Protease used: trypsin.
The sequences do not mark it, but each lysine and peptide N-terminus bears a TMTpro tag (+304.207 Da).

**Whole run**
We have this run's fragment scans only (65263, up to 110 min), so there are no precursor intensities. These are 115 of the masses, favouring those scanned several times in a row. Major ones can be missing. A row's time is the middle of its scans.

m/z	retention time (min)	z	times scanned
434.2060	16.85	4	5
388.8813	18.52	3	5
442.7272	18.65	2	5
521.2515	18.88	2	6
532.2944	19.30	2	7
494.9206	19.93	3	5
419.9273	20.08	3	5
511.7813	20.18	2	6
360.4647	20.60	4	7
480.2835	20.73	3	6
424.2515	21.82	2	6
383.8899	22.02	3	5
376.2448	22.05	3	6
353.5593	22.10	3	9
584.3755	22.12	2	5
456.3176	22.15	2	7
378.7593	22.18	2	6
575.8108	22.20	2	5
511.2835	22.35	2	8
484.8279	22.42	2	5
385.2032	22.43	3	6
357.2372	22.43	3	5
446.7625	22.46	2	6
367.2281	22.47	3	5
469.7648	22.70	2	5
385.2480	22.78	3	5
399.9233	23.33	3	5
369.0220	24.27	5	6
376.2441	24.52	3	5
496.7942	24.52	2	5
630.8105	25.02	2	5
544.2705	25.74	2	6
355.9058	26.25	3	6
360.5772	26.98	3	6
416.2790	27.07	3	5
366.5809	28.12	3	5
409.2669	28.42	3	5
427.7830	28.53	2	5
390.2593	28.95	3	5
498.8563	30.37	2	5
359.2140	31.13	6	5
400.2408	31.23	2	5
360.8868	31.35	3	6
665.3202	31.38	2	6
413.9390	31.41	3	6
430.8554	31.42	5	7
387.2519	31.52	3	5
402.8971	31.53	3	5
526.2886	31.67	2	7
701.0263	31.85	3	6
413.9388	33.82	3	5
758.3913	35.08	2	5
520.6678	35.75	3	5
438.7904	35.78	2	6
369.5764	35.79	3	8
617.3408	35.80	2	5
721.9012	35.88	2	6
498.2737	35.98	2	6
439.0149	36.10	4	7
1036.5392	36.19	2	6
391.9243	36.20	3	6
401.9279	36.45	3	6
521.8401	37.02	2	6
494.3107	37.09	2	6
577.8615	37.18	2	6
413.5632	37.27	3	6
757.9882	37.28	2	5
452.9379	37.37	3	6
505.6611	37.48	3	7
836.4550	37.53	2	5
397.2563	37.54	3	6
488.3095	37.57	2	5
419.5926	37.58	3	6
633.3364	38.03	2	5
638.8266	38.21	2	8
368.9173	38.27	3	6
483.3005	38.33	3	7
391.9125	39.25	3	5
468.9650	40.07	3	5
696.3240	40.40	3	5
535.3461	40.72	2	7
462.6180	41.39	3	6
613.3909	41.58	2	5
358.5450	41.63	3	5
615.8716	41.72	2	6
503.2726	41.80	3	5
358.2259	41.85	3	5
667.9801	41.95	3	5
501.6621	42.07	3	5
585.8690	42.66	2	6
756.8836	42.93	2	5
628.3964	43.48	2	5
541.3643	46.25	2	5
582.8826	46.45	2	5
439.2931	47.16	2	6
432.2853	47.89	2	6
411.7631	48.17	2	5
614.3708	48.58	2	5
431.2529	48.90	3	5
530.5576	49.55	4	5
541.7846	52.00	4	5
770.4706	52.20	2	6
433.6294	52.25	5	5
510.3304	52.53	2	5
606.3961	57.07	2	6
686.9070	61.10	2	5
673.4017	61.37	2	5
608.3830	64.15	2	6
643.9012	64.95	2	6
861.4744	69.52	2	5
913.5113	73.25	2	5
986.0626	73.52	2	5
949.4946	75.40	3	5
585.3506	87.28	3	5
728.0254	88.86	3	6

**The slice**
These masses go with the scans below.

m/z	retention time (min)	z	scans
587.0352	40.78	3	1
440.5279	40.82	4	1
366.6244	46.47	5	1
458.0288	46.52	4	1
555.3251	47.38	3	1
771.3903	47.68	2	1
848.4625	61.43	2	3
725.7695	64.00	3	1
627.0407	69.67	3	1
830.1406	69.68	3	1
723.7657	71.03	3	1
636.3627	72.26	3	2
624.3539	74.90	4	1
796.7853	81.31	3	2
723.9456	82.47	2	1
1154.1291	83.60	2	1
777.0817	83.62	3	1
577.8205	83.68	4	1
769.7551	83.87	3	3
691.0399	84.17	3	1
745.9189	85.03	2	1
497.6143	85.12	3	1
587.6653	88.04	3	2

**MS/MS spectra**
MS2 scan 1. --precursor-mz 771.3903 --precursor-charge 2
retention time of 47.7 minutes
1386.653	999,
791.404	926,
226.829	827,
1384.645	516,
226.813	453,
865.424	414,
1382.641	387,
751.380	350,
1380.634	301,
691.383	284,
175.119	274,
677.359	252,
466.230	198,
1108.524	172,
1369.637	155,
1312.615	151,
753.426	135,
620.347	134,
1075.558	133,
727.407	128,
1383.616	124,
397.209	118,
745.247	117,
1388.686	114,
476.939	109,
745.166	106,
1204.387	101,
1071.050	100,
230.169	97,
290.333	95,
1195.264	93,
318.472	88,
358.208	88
Matches:
- ETTDNPLYER, probability 99%
Peaks accounted for:
* 175.119 = y1
* 677.359 = y5
* 751.380 = b4
* 791.404 = y6
* 865.424 = b5
* 1075.558 = b7
* 1108.524 = y9

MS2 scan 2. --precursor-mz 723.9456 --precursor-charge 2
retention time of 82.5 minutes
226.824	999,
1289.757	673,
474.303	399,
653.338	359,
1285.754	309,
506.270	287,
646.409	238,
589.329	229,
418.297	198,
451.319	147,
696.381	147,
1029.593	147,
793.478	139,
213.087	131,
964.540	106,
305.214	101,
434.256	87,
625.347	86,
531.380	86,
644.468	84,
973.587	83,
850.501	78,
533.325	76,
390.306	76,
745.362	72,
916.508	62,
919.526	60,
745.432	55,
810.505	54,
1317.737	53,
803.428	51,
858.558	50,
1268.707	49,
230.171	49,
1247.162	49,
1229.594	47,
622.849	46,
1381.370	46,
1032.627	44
Matches:
- ILLVDDSIVR, probability 99%
Peaks accounted for:
* 305.214 = intact tag
* 390.306 = a1
* 418.297 = b1
* 474.303 = y4
* 531.380 = b2
* 589.329 = y5
* 644.468 = b3
* 803.428 = y7
* 858.558 = b5
* 916.508 = y8
* 973.587 = b6
* 1029.593 = y9

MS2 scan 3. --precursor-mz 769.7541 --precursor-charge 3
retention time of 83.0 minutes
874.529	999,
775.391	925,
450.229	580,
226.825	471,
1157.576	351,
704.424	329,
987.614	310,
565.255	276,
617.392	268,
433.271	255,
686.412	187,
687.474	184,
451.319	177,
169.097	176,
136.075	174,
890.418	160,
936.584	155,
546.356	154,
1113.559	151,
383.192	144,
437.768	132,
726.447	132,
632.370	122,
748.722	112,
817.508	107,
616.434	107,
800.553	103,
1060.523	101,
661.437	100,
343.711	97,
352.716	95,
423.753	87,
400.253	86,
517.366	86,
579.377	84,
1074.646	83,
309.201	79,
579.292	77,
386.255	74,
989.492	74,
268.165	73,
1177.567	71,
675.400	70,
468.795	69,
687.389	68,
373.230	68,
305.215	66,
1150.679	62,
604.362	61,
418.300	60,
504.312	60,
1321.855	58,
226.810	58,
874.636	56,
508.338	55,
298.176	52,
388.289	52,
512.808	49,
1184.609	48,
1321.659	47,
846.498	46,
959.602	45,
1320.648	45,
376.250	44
Matches:
- QIASLGIYPAVDPLDSTSR, probability 99%
Peaks accounted for:
* 136.075 = immonium Y
* 169.097 = internal PA
* 268.165 = internal PAV
* 305.215 = intact tag
* 383.192 = internal PAVD
* 433.271 = b1
* 450.229 = y4
* 546.356 = b2
* 565.255 = y5
* 579.292 = y11^2+
* 617.392 = b3
* 686.412 = b4-H2O
* 704.424 = b4
* 775.391 = y7
* 817.508 = b5
* 874.529 = b6
* 890.418 = y8
* 987.614 = b7
* 989.492 = y9
* 1060.523 = y10
* 1150.679 = b8
* 1157.576 = y11
* 1320.648 = y12
* 1321.659 = y12 isotope

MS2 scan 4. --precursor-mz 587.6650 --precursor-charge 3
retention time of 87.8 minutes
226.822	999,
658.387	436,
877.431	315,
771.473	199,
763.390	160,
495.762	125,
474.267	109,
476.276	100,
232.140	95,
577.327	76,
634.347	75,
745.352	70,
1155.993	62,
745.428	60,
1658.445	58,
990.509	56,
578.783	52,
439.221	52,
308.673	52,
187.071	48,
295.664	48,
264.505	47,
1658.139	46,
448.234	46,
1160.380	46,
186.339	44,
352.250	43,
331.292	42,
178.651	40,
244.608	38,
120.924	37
Matches:
- GNTGENLLALLEGR, probability 99%
Peaks accounted for:
* 187.071 = internal GE
* 232.140 = y2
* 474.267 = y4
* 476.276 = b2
* 577.327 = b3
* 634.347 = b4
* 658.387 = y6
* 763.390 = b5
* 771.473 = y7
* 877.431 = b6
* 990.509 = b7

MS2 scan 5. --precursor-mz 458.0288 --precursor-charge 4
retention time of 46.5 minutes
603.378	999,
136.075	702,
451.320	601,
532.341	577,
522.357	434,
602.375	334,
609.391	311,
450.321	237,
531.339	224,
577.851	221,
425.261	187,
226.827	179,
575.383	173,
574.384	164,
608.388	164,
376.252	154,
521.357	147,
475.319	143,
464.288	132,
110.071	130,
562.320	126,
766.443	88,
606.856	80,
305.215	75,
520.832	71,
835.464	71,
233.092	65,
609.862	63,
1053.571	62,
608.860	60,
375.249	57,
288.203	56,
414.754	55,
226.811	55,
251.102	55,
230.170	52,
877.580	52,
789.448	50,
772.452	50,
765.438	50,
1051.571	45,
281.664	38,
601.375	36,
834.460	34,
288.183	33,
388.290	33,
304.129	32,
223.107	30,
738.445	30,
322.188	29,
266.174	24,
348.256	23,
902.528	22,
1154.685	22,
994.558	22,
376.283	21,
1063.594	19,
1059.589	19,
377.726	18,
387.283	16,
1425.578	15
Matches:
- NRVPGVINIHHLR, probability 90%
Peaks accounted for:
* 110.071 = immonium H
* 281.664 = y4^2+
* 288.183 = b2^2+
* 288.203 = y2
* 305.215 = intact tag
* 377.726 = b4-NH3^2+
* 414.754 = b5^2+
* 425.261 = y3
* 464.288 = b6^2+
* 520.832 = b7^2+
* 562.320 = y4
* 577.851 = b8^2+
* 789.448 = y6
* 902.528 = y7
Probably co-isolated: AVGAYSAK [z=3] - y1 451.320, b2 475.319, y2 522.357, b3 532.341, b4 603.378, y3 609.391, b5 766.443, y4 772.452

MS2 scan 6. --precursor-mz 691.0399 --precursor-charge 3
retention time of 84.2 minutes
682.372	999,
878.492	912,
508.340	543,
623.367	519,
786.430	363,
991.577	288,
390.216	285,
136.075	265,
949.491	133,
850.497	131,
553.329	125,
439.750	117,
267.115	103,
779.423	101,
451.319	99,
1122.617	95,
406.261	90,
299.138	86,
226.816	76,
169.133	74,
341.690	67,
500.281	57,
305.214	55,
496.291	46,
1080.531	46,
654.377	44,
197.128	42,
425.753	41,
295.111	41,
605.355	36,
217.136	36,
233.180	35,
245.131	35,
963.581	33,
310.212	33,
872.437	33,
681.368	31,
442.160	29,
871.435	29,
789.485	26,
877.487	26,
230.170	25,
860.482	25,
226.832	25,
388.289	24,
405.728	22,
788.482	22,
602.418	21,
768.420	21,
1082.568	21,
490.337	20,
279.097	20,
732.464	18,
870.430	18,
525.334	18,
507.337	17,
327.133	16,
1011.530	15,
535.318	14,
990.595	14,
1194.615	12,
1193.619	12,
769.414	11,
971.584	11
Matches:
- TFEPVIMYYDGK, probability 99%
Peaks accounted for:
* 136.075 = immonium Y
* 169.133 = internal PV-CO
* 197.128 = internal PV
* 217.136 = internal IM-CO
* 245.131 = internal IM
* 267.115 = internal MY-CO
* 279.097 = internal YD
* 295.111 = internal MY
* 299.138 = internal YY-CO
* 305.214 = intact tag
* 310.212 = internal PVI
* 327.133 = internal YY
* 406.261 = b1
* 442.160 = internal YYD
* 451.319 = y1
* 508.340 = y2
* 525.334 = a2
* 535.318 = b2-H2O
* 553.329 = b2
* 605.355 = y3-H2O
* 623.367 = y3
* 654.377 = a3
* 682.372 = b3
* 768.420 = y4-H2O
* 779.423 = b4
* 786.430 = y4
* 850.497 = a5
* 860.482 = b5-H2O
* 878.492 = b5
* 949.491 = y5
* 963.581 = a6
* 991.577 = b6
* 1080.531 = y6
* 1122.617 = b7
* 1193.619 = y7
* 1194.615 = y7 isotope

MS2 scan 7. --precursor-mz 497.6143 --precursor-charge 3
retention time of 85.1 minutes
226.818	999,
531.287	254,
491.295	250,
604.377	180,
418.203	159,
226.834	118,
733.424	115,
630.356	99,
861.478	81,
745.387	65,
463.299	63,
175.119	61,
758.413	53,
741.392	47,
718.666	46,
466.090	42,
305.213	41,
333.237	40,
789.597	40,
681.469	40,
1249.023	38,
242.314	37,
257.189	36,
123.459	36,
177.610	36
Matches:
- WLEQVLNER, probability 99%
Peaks accounted for:
* 175.119 = y1
* 305.213 = intact tag
* 418.203 = y3
* 463.299 = a1
* 491.295 = b1
* 531.287 = y4
* 604.377 = b2
* 630.356 = y5
* 733.424 = b3
* 741.392 = y6-NH3
* 758.413 = y6
* 861.478 = b4

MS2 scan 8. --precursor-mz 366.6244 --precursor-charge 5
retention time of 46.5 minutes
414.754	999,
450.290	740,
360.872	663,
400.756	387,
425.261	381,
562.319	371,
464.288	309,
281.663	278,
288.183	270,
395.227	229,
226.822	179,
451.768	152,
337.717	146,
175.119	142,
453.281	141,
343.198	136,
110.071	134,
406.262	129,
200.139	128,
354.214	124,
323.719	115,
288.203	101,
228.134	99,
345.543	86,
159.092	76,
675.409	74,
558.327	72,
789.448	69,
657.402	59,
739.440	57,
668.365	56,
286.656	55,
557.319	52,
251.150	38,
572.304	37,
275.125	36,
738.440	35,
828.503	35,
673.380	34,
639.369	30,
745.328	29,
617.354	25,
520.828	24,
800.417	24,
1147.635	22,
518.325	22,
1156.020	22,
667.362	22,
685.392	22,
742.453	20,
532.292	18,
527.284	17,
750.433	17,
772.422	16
The same neutral mass as scan 5, at another charge and at about the same time. Shared peaks include that scan's b5^2+, b6^2+, b7^2+, y2, y3, y4, y4^2+ and y6.
Matches:
- NRVPGVINIHHLR, probability 99%
Peaks accounted for:
* 110.071 = immonium H
* 175.119 = y1
* 200.139 = internal IN-CO
* 228.134 = internal IN
* 251.150 = internal IH
* 275.125 = internal HH
* 281.663 = y4^2+
* 288.183 = b2^2+
* 288.203 = y2
* 337.717 = b3^2+
* 395.227 = y6^2+
* 414.754 = b5^2+
* 425.261 = y3
* 451.768 = y7^2+
* 464.288 = b6^2+
* 520.828 = b7^2+
* 558.327 = b2-NH3
* 562.319 = y4
* 657.402 = b3-NH3
* 675.409 = y5
* 772.422 = y6-NH3
* 789.448 = y6
* 828.503 = b5

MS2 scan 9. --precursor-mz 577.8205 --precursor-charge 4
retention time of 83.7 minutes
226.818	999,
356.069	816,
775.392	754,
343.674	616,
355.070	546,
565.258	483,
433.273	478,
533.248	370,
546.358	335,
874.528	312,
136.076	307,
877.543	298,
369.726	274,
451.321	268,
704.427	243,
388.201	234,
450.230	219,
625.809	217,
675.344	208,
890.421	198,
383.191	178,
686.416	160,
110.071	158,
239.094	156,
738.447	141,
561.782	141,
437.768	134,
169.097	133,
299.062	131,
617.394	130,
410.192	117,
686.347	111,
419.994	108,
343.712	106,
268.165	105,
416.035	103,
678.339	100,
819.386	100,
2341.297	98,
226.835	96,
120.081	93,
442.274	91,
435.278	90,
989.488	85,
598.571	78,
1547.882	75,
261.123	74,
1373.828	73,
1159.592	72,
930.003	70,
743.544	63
Matches:
- QIASLGIYPAVDPLDSTSR via the M+1 peak, probability 99%
Peaks accounted for:
* 136.076 = immonium Y
* 268.165 = internal PAV
* 383.191 = internal PAVD
* 388.201 = y7^2+
* 433.273 = b1
* 450.230 = y4
* 546.358 = b2
* 565.258 = y5
* 617.394 = b3
* 678.339 = y6
* 686.416 = b4-H2O
* 704.427 = b4
* 775.392 = y7
* 874.528 = b6
* 890.421 = y8
* 989.488 = y9

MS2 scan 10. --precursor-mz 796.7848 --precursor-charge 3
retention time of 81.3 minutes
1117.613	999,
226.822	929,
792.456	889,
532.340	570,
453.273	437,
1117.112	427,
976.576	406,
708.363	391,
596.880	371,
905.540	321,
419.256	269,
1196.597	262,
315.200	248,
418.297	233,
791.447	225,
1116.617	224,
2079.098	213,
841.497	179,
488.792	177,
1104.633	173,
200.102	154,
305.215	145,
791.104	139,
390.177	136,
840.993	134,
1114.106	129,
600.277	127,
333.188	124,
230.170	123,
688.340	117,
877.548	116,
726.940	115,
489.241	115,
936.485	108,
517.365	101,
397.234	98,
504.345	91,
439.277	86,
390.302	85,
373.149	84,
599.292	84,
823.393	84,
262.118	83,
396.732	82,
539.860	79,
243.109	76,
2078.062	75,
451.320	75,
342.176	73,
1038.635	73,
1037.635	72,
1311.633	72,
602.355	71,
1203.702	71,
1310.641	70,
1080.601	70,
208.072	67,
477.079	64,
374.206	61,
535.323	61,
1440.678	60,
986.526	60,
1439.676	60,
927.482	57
Matches:
- IVKENPYLDFVESAR, probability 99%
Peaks accounted for:
* 305.215 = intact tag
* 333.188 = y3
* 374.206 = internal PYL
* 390.302 = a1
* 418.297 = b1
* 517.365 = b2
* 539.860 = b4^2+
* 596.880 = b5^2+
* 708.363 = y6
* 726.940 = b7^2+
* 791.104 = parent-NH3^3+
* 823.393 = y7
* 840.993 = b9^2+
* 841.497 = b9^2+ isotope
* 927.482 = y13-H2O^2+
* 936.485 = y8
* 1196.597 = y10
* 1310.641 = y11
* 1311.633 = y11 isotope
* 1439.676 = y12
* 1440.678 = y12 isotope

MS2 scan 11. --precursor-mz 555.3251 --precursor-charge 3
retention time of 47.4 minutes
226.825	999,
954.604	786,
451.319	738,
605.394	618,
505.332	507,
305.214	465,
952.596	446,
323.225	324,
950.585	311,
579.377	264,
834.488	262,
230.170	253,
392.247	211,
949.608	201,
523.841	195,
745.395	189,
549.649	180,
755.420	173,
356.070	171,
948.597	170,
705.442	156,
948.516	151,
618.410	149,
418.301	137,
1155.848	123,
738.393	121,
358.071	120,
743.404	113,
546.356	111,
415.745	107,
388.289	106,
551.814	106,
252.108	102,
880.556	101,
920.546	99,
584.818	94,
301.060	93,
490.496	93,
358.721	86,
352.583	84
Matches:
- LSLSENHQK, probability 99%
Peaks accounted for:
* 305.214 = intact tag
* 358.721 = y3^2+
* 415.745 = y4^2+
* 418.301 = b1
* 451.319 = y1
* 505.332 = b2
* 549.649 = parent-NH3^3+
* 579.377 = y2
* 618.410 = b3
* 705.442 = b4
* 834.488 = b5
* 948.516 = b6

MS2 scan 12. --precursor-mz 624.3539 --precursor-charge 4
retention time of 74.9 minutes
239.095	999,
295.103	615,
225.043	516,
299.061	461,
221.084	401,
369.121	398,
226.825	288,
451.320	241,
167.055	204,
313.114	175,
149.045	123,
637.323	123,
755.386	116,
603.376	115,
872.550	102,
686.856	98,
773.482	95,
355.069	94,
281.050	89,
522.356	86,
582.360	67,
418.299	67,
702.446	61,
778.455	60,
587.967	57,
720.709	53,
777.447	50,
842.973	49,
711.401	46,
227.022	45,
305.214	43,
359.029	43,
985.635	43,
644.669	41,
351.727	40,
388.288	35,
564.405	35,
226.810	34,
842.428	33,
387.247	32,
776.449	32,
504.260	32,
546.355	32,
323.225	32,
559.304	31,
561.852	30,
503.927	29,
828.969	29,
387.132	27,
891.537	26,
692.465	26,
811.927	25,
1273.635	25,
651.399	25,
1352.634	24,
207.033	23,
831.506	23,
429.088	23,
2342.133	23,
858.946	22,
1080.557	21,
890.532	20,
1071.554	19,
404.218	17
Matches:
- LAGGVAVIHVGAPSEVEMK plus a sodium ion in place of a proton (+21.982 Da), site not determined, probability 90%
Peaks accounted for:
* 305.214 = intact tag
* 418.299 = b1
* 451.320 = y1
* 503.927 = y11^3+
* 504.260 = y11^3+ isotope
* 546.355 = b3
* 561.852 = b9^2+
* 582.360 = y2
* 603.376 = b4
* 637.323 = y9^2+
* 686.856 = y10^2+
* 702.446 = b5
* 711.401 = y3
* 755.386 = y11^2+
* 773.482 = b6
* 811.927 = y12^2+
* 842.973 = b15^2+
* 872.550 = b7
* 985.635 = b8
* 1273.635 = y9

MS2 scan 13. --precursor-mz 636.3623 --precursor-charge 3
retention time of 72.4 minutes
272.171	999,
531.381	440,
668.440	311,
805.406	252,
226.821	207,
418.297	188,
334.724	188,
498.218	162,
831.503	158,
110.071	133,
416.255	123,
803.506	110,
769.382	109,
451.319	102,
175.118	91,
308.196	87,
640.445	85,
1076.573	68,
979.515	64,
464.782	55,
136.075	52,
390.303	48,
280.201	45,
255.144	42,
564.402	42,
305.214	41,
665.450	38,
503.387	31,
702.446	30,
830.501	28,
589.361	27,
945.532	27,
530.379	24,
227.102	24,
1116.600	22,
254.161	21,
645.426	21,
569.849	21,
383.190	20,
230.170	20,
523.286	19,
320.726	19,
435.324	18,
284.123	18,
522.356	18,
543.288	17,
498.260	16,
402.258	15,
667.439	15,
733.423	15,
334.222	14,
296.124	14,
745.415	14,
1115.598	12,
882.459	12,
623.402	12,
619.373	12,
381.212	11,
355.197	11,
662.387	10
Matches:
- LLHYPPIPEGVDPR, probability 99%
Peaks accounted for:
* 110.071 = immonium H
* 136.075 = immonium Y
* 175.118 = y1
* 227.102 = internal PE
* 254.161 = y2-H2O
* 255.144 = y2-NH3
* 272.171 = y2
* 284.123 = internal PEG
* 305.214 = intact tag
* 308.196 = internal PPI
* 334.724 = b3^2+
* 383.190 = internal PEGV
* 390.303 = a1
* 416.255 = b4^2+
* 418.297 = b1
* 464.782 = b5^2+
* 498.218 = internal PEGVD
* 503.387 = a2
* 531.381 = b2
* 543.288 = y5
* 569.849 = b7^2+
* 640.445 = a3
* 668.440 = b3
* 769.382 = y7
* 803.506 = a4
* 831.503 = b4
* 882.459 = y8
* 979.515 = y9
* 1076.573 = y10
Probably co-isolated: INGLQDPTVTLK [z=3] - y1 451.319, y2 564.402, b3 589.361, y3 665.450, b4 702.446, b5 830.501, b6 945.532

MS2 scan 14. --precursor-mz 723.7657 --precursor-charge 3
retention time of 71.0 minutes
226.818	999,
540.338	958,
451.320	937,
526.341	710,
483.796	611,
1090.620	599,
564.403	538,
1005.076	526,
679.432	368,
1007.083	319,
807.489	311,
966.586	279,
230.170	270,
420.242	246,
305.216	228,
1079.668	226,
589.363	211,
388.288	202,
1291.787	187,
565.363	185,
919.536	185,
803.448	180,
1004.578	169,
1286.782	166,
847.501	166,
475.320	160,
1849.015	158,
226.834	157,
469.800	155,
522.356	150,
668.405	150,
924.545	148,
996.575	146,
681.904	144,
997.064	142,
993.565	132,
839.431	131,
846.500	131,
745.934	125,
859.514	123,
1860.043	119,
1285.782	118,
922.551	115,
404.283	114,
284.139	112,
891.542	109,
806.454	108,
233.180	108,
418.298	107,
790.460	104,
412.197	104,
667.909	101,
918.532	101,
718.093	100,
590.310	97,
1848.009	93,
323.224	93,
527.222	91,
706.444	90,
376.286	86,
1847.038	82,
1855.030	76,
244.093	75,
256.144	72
Matches:
- DKNLPWQDLK, probability 99%
Peaks accounted for:
* 244.093 = internal QD
* 256.144 = internal PW-CO
* 284.139 = internal PW
* 305.216 = intact tag
* 412.197 = internal PWQ
* 420.242 = b1
* 451.320 = y1
* 483.796 = b3^2+
* 527.222 = internal PWQD
* 540.338 = b4^2+
* 564.403 = y2
* 679.432 = y3
* 681.904 = b6^2+
* 718.093 = parent-NH3^3+
* 745.934 = b7^2+
* 790.460 = y4-NH3
* 803.448 = b8^2+
* 807.489 = y4
* 966.586 = b3
* 993.565 = y5
* 1079.668 = b4
* 1090.620 = y6

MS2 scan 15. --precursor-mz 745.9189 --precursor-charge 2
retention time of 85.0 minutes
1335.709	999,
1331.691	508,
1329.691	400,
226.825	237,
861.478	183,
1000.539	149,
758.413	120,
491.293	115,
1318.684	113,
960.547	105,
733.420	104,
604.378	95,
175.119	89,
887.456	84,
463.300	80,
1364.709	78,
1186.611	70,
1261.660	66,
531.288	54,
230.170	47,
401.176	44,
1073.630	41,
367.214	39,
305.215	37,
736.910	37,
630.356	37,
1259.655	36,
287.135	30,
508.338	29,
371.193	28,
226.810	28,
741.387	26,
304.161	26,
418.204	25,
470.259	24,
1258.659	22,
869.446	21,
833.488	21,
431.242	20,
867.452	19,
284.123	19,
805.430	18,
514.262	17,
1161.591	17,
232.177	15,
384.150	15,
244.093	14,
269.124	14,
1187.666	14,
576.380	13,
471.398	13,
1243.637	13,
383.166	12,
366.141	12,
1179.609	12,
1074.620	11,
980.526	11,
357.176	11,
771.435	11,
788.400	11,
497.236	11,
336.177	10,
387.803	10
Same neutral mass as scan 7, in a different charge state and at about the same time. Shared peaks include that scan's b2, b3, b4, y1, y3, y4, y5 and y6.
Matches:
- WLEQVLNER, probability 99%
Peaks accounted for:
* 175.119 = y1
* 287.135 = y2-NH3
* 304.161 = y2
* 305.215 = intact tag
* 357.176 = internal EQV
* 371.193 = internal LEQ
* 401.176 = y3-NH3
* 418.204 = y3
* 463.300 = a1
* 470.259 = internal LEQV
* 491.293 = b1
* 514.262 = y4-NH3
* 531.288 = y4
* 576.380 = a2
* 604.378 = b2
* 630.356 = y5
* 733.420 = b3
* 736.910 = parent-H2O^2+
* 741.387 = y6-NH3
* 758.413 = y6
* 833.488 = a4
* 861.478 = b4
* 869.446 = y7-H2O
* 887.456 = y7
* 960.547 = b5
* 1000.539 = y8
* 1073.630 = b6
* 1187.666 = b7

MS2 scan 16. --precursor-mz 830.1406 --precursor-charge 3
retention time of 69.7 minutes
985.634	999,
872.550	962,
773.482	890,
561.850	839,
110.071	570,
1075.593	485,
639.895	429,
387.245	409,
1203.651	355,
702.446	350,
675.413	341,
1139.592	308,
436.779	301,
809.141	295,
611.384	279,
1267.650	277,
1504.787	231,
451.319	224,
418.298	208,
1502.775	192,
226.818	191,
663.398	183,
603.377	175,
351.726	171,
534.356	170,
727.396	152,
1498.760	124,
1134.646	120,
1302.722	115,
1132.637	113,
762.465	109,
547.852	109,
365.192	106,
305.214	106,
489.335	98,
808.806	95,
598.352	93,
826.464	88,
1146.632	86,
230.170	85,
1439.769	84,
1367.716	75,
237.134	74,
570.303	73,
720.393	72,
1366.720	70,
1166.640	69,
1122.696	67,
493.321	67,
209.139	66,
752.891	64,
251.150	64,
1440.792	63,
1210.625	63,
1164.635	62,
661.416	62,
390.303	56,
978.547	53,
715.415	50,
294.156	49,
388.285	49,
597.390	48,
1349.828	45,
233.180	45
Against scan 12, this peptide measures about 5.99 Da lighter. Recurring here: that scan's b1, b4, b5, b6, b7, b8, b9^2+ and y1. Moved by the same mass: that scan's y9 to 1267.650.
Matches:
- LAGGVAVIHVGAPSEVEM[+15.9949]K, probability 99%
Peaks accounted for:
* 110.071 = immonium H
* 209.139 = internal HV-CO
* 237.134 = internal HV
* 251.150 = internal IH
* 294.156 = internal HVG
* 305.214 = intact tag
* 365.192 = internal HVGA
* 390.303 = a1
* 418.298 = b1
* 451.319 = y1
* 489.335 = b2
* 534.356 = y2-CH4SO
* 561.850 = b9^2+
* 570.303 = y7^2+
* 598.352 = y2
* 603.377 = b4
* 611.384 = b10^2+
* 639.895 = b11^2+
* 663.398 = y3-CH4SO
* 675.413 = b12^2+
* 702.446 = b5
* 727.396 = y3
* 762.465 = y4-CH4SO
* 773.482 = b6
* 808.806 = parent-CH4SO^3+
* 826.464 = y4
* 872.550 = b7
* 978.547 = y6-CH4SO
* 985.634 = b8
* 1075.593 = y7-CH4SO
* 1122.696 = b9
* 1139.592 = y7
* 1146.632 = y8-CH4SO
* 1203.651 = y9-CH4SO
* 1210.625 = y8
* 1267.650 = y9
* 1302.722 = y10-CH4SO
* 1349.828 = b12
* 1366.720 = y10
* 1367.716 = y10 isotope
* 1439.769 = y11-CH4SO

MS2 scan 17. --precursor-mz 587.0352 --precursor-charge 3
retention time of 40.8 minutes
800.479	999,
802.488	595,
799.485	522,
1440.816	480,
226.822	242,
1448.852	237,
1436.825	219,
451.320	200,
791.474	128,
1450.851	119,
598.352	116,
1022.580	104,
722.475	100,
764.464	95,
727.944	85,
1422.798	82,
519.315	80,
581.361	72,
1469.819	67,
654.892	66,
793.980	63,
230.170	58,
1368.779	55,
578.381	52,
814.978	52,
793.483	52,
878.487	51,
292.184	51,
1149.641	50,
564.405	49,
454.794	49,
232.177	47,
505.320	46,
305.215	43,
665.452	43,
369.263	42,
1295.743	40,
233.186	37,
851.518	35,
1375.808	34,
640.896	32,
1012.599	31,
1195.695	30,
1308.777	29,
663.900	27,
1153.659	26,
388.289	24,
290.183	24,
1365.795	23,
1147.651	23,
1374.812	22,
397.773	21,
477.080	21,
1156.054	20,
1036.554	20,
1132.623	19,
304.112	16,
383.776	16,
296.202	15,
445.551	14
Matches:
- KGNEGTIK, probability 99%
Peaks accounted for:
* 305.215 = intact tag
* 369.263 = b1^2+
* 397.773 = b2^2+
* 451.320 = y1
* 454.794 = b3^2+
* 519.315 = b4^2+
* 564.405 = y2
* 581.361 = parent-NH3^3+
* 598.352 = b6^2+
* 654.892 = b7^2+
* 665.452 = y3
* 722.475 = y4
* 851.518 = y5
* 1022.580 = y7
* 1195.695 = b6
* 1308.777 = b7

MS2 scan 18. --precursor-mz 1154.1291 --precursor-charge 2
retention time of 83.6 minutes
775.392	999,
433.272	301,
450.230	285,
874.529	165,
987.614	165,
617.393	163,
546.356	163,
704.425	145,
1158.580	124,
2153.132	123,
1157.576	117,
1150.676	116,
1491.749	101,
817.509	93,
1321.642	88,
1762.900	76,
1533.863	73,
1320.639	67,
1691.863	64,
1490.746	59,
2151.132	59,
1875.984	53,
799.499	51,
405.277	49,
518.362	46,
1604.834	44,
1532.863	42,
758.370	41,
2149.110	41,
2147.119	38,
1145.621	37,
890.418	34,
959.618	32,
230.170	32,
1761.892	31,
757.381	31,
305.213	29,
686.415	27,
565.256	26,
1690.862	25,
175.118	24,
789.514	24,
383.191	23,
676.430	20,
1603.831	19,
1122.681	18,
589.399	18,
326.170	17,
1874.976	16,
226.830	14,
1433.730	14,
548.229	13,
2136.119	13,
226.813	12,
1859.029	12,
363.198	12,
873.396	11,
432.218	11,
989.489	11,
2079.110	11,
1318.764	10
The same neutral mass as scan 3, in a different charge state. The peaks in common include that scan's b8, y4, y5, y7, y8, y9, y11 and y12.
Matches:
- QIASLGIYPAVDPLDSTSR, probability 99%
Peaks accounted for:
* 175.118 = y1
* 305.213 = intact tag
* 326.170 = internal DPL
* 363.198 = y3
* 383.191 = internal PAVD
* 405.277 = a1
* 432.218 = y4-H2O
* 433.272 = b1
* 450.230 = y4
* 518.362 = a2
* 546.356 = b2
* 548.229 = y5-NH3
* 565.256 = y5
* 589.399 = a3
* 617.393 = b3
* 676.430 = a4
* 686.415 = b4-H2O
* 704.425 = b4
* 757.381 = y7-H2O
* 758.370 = y7-NH3
* 775.392 = y7
* 789.514 = a5
* 799.499 = b5-H2O
* 817.509 = b5
* 873.396 = y8-NH3
* 874.529 = b6
* 890.418 = y8
* 959.618 = a7
* 987.614 = b7
* 989.489 = y9
* 1122.681 = a8
* 1145.621 = parent-NH3^2+
* 1150.676 = b8
* 1157.576 = y11
* 1158.580 = y11 isotope
* 1318.764 = b10
* 1320.639 = y12
* 1321.642 = y12 isotope
* 1433.730 = y13
* 1490.746 = y14
* 1491.749 = y14 isotope
* 1532.863 = b12
* 1533.863 = b12 isotope
* 1603.831 = y15
* 1690.862 = y16
* 1761.892 = y17
* 1874.976 = y18

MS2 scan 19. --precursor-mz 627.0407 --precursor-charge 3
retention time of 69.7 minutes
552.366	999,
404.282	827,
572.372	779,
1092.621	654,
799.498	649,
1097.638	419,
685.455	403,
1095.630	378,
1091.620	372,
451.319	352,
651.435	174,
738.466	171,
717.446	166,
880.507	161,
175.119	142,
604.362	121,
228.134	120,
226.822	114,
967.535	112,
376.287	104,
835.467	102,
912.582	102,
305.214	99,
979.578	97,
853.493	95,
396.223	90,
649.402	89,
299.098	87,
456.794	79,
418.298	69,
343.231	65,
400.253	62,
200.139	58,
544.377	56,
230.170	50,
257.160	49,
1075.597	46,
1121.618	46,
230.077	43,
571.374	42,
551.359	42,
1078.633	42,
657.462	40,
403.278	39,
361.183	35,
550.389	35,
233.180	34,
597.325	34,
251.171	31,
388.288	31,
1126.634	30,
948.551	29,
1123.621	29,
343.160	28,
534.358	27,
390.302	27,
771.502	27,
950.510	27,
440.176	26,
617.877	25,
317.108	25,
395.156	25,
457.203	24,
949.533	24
Matches:
- VPAININDSVTK, probability 99%
Peaks accounted for:
* 200.139 = internal IN-CO
* 228.134 = internal IN
* 230.077 = internal ND
* 299.098 = internal NDS-H2O
* 305.214 = intact tag
* 317.108 = internal NDS
* 343.160 = internal IND
* 376.287 = a1
* 396.223 = internal PAIN
* 404.282 = b1
* 451.319 = y1
* 457.203 = internal NIND
* 534.358 = y2-H2O
* 544.377 = a3
* 552.366 = y2
* 572.372 = b3
* 651.435 = y3
* 657.462 = a4
* 685.455 = b4
* 738.466 = y4
* 771.502 = a5
* 799.498 = b5
* 853.493 = y5
* 912.582 = b6
* 949.533 = y6-H2O
* 950.510 = y6-NH3
* 967.535 = y6
Probably co-isolated: LGEIYVVR [z=2] - y1 175.119, b3 604.362, y5 649.402, b4 717.446, y7 835.467, b5 880.507, b6 979.578

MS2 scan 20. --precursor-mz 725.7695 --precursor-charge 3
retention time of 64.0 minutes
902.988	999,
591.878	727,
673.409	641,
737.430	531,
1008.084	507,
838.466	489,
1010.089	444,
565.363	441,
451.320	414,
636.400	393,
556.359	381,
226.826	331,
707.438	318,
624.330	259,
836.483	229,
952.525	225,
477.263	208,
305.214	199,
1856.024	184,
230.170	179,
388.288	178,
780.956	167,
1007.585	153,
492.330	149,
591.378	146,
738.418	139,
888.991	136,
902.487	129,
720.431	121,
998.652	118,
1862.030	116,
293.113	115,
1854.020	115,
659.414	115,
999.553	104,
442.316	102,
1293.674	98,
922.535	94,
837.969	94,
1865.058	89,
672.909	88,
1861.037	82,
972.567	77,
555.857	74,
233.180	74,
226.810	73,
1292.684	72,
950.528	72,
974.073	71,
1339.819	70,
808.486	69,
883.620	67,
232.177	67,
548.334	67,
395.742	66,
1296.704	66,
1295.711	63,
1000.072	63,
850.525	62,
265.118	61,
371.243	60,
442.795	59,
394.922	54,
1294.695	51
Matches:
- GDFIVNQVN[+0.9840]KK, probability 80%
Peaks accounted for:
* 305.214 = intact tag
* 442.316 = y2^2+
* 451.320 = y1
* 477.263 = b2
* 624.330 = b3
* 808.486 = a5
* 836.483 = b5
* 883.620 = y2
* 922.535 = a6
* 950.528 = b6
* 998.652 = y3
* 1292.684 = b9
* 1339.819 = y6

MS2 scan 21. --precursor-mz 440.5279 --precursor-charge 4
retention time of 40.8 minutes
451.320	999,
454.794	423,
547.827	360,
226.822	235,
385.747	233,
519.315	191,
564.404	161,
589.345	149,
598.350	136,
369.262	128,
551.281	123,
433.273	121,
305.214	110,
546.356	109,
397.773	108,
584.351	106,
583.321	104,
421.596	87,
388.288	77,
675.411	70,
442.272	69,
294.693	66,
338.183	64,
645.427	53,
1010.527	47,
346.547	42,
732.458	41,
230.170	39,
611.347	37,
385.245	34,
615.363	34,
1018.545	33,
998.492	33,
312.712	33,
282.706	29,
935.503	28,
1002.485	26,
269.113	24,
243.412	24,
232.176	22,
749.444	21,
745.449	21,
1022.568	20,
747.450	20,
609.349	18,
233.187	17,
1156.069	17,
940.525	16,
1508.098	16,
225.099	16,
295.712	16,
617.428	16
The same neutral mass as scan 17, at another charge and at about the same time. Shared peaks include that scan's b1^2+, b2^2+, b3^2+, b4^2+, b6^2+, y1 and y2.
Matches:
- KGNEGTIK, probability 99%
Peaks accounted for:
* 282.706 = y2^2+
* 305.214 = intact tag
* 369.262 = b1^2+
* 397.773 = b2^2+
* 451.320 = y1
* 454.794 = b3^2+
* 519.315 = b4^2+
* 547.827 = b5^2+
* 564.404 = y2
* 589.345 = b6-H2O^2+
* 598.350 = b6^2+

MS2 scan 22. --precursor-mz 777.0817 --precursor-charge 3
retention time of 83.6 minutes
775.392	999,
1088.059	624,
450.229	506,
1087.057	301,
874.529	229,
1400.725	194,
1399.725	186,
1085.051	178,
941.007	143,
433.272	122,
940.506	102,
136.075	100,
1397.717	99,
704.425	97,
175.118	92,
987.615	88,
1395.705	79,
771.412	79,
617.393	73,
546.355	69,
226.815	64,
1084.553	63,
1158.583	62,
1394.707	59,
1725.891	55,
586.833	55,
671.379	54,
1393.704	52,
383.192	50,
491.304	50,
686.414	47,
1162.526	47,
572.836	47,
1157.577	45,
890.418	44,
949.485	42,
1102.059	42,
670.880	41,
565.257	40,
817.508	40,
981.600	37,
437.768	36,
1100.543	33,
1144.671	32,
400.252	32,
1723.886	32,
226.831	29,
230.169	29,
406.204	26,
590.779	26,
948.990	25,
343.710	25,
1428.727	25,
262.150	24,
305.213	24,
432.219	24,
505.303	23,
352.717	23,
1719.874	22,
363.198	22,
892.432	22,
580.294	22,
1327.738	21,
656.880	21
Matches: none found

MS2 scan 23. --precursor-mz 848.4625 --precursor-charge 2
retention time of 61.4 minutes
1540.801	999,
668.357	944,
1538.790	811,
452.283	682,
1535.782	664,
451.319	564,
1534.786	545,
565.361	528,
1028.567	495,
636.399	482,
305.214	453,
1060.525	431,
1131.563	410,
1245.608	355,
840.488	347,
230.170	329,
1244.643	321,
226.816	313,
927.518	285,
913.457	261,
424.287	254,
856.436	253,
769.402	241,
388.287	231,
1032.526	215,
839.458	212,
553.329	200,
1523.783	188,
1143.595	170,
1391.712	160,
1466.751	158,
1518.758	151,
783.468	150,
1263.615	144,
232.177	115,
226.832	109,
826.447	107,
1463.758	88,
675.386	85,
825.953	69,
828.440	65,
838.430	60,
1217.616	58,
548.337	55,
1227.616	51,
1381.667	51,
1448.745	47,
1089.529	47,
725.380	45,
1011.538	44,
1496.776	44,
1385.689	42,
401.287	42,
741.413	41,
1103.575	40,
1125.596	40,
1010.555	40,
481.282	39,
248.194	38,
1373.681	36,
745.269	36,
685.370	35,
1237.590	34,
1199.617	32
Matches:
- FTN[+0.9840]TSGFANK, probability 99%
Peaks accounted for:
* 305.214 = intact tag
* 424.287 = a1
* 451.319 = y1
* 452.283 = b1
* 548.337 = y2-NH3
* 553.329 = b2
* 565.361 = y2
* 636.399 = y3
* 668.357 = b3
* 741.413 = a4
* 769.402 = b4
* 783.468 = y4
* 828.440 = a5
* 838.430 = b5-H2O
* 839.458 = parent-H2O^2+
* 840.488 = y5
* 856.436 = b5
* 913.457 = b6
* 927.518 = y6
* 1010.555 = y7-H2O
* 1011.538 = y7-NH3
* 1028.567 = y7
* 1032.526 = a7
* 1060.525 = b7
* 1131.563 = b8
* 1143.595 = y8
* 1217.616 = a9
* 1244.643 = y9
* 1245.608 = b9

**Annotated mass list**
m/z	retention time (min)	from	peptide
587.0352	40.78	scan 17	KGNEGTIK
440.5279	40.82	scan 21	KGNEGTIK
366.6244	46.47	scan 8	NRVPGVINIHHLR
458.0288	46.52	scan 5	NRVPGVINIHHLR
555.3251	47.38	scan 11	LSLSENHQK
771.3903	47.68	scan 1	ETTDNPLYER
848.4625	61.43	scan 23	FTN[+0.9840]TSGFANK
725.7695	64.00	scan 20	GDFIVNQVN[+0.9840]KK (uncertain)
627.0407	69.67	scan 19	VPAININDSVTK
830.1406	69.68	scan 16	LAGGVAVIHVGAPSEVEM[+15.9949]K
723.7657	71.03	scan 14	DKNLPWQDLK
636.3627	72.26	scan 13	LLHYPPIPEGVDPR
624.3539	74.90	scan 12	LAGGVAVIHVGAPSEVEMK + a sodium ion in place of a proton (+21.982 Da) (site open)
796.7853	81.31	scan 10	IVKENPYLDFVESAR
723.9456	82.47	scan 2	ILLVDDSIVR
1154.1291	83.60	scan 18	QIASLGIYPAVDPLDSTSR
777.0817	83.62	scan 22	unknown
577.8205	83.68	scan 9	QIASLGIYPAVDPLDSTSR via the M+1 peak
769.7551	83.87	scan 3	QIASLGIYPAVDPLDSTSR
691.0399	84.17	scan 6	TFEPVIMYYDGK
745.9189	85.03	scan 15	WLEQVLNER
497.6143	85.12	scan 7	WLEQVLNER
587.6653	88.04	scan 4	GNTGENLLALLEGR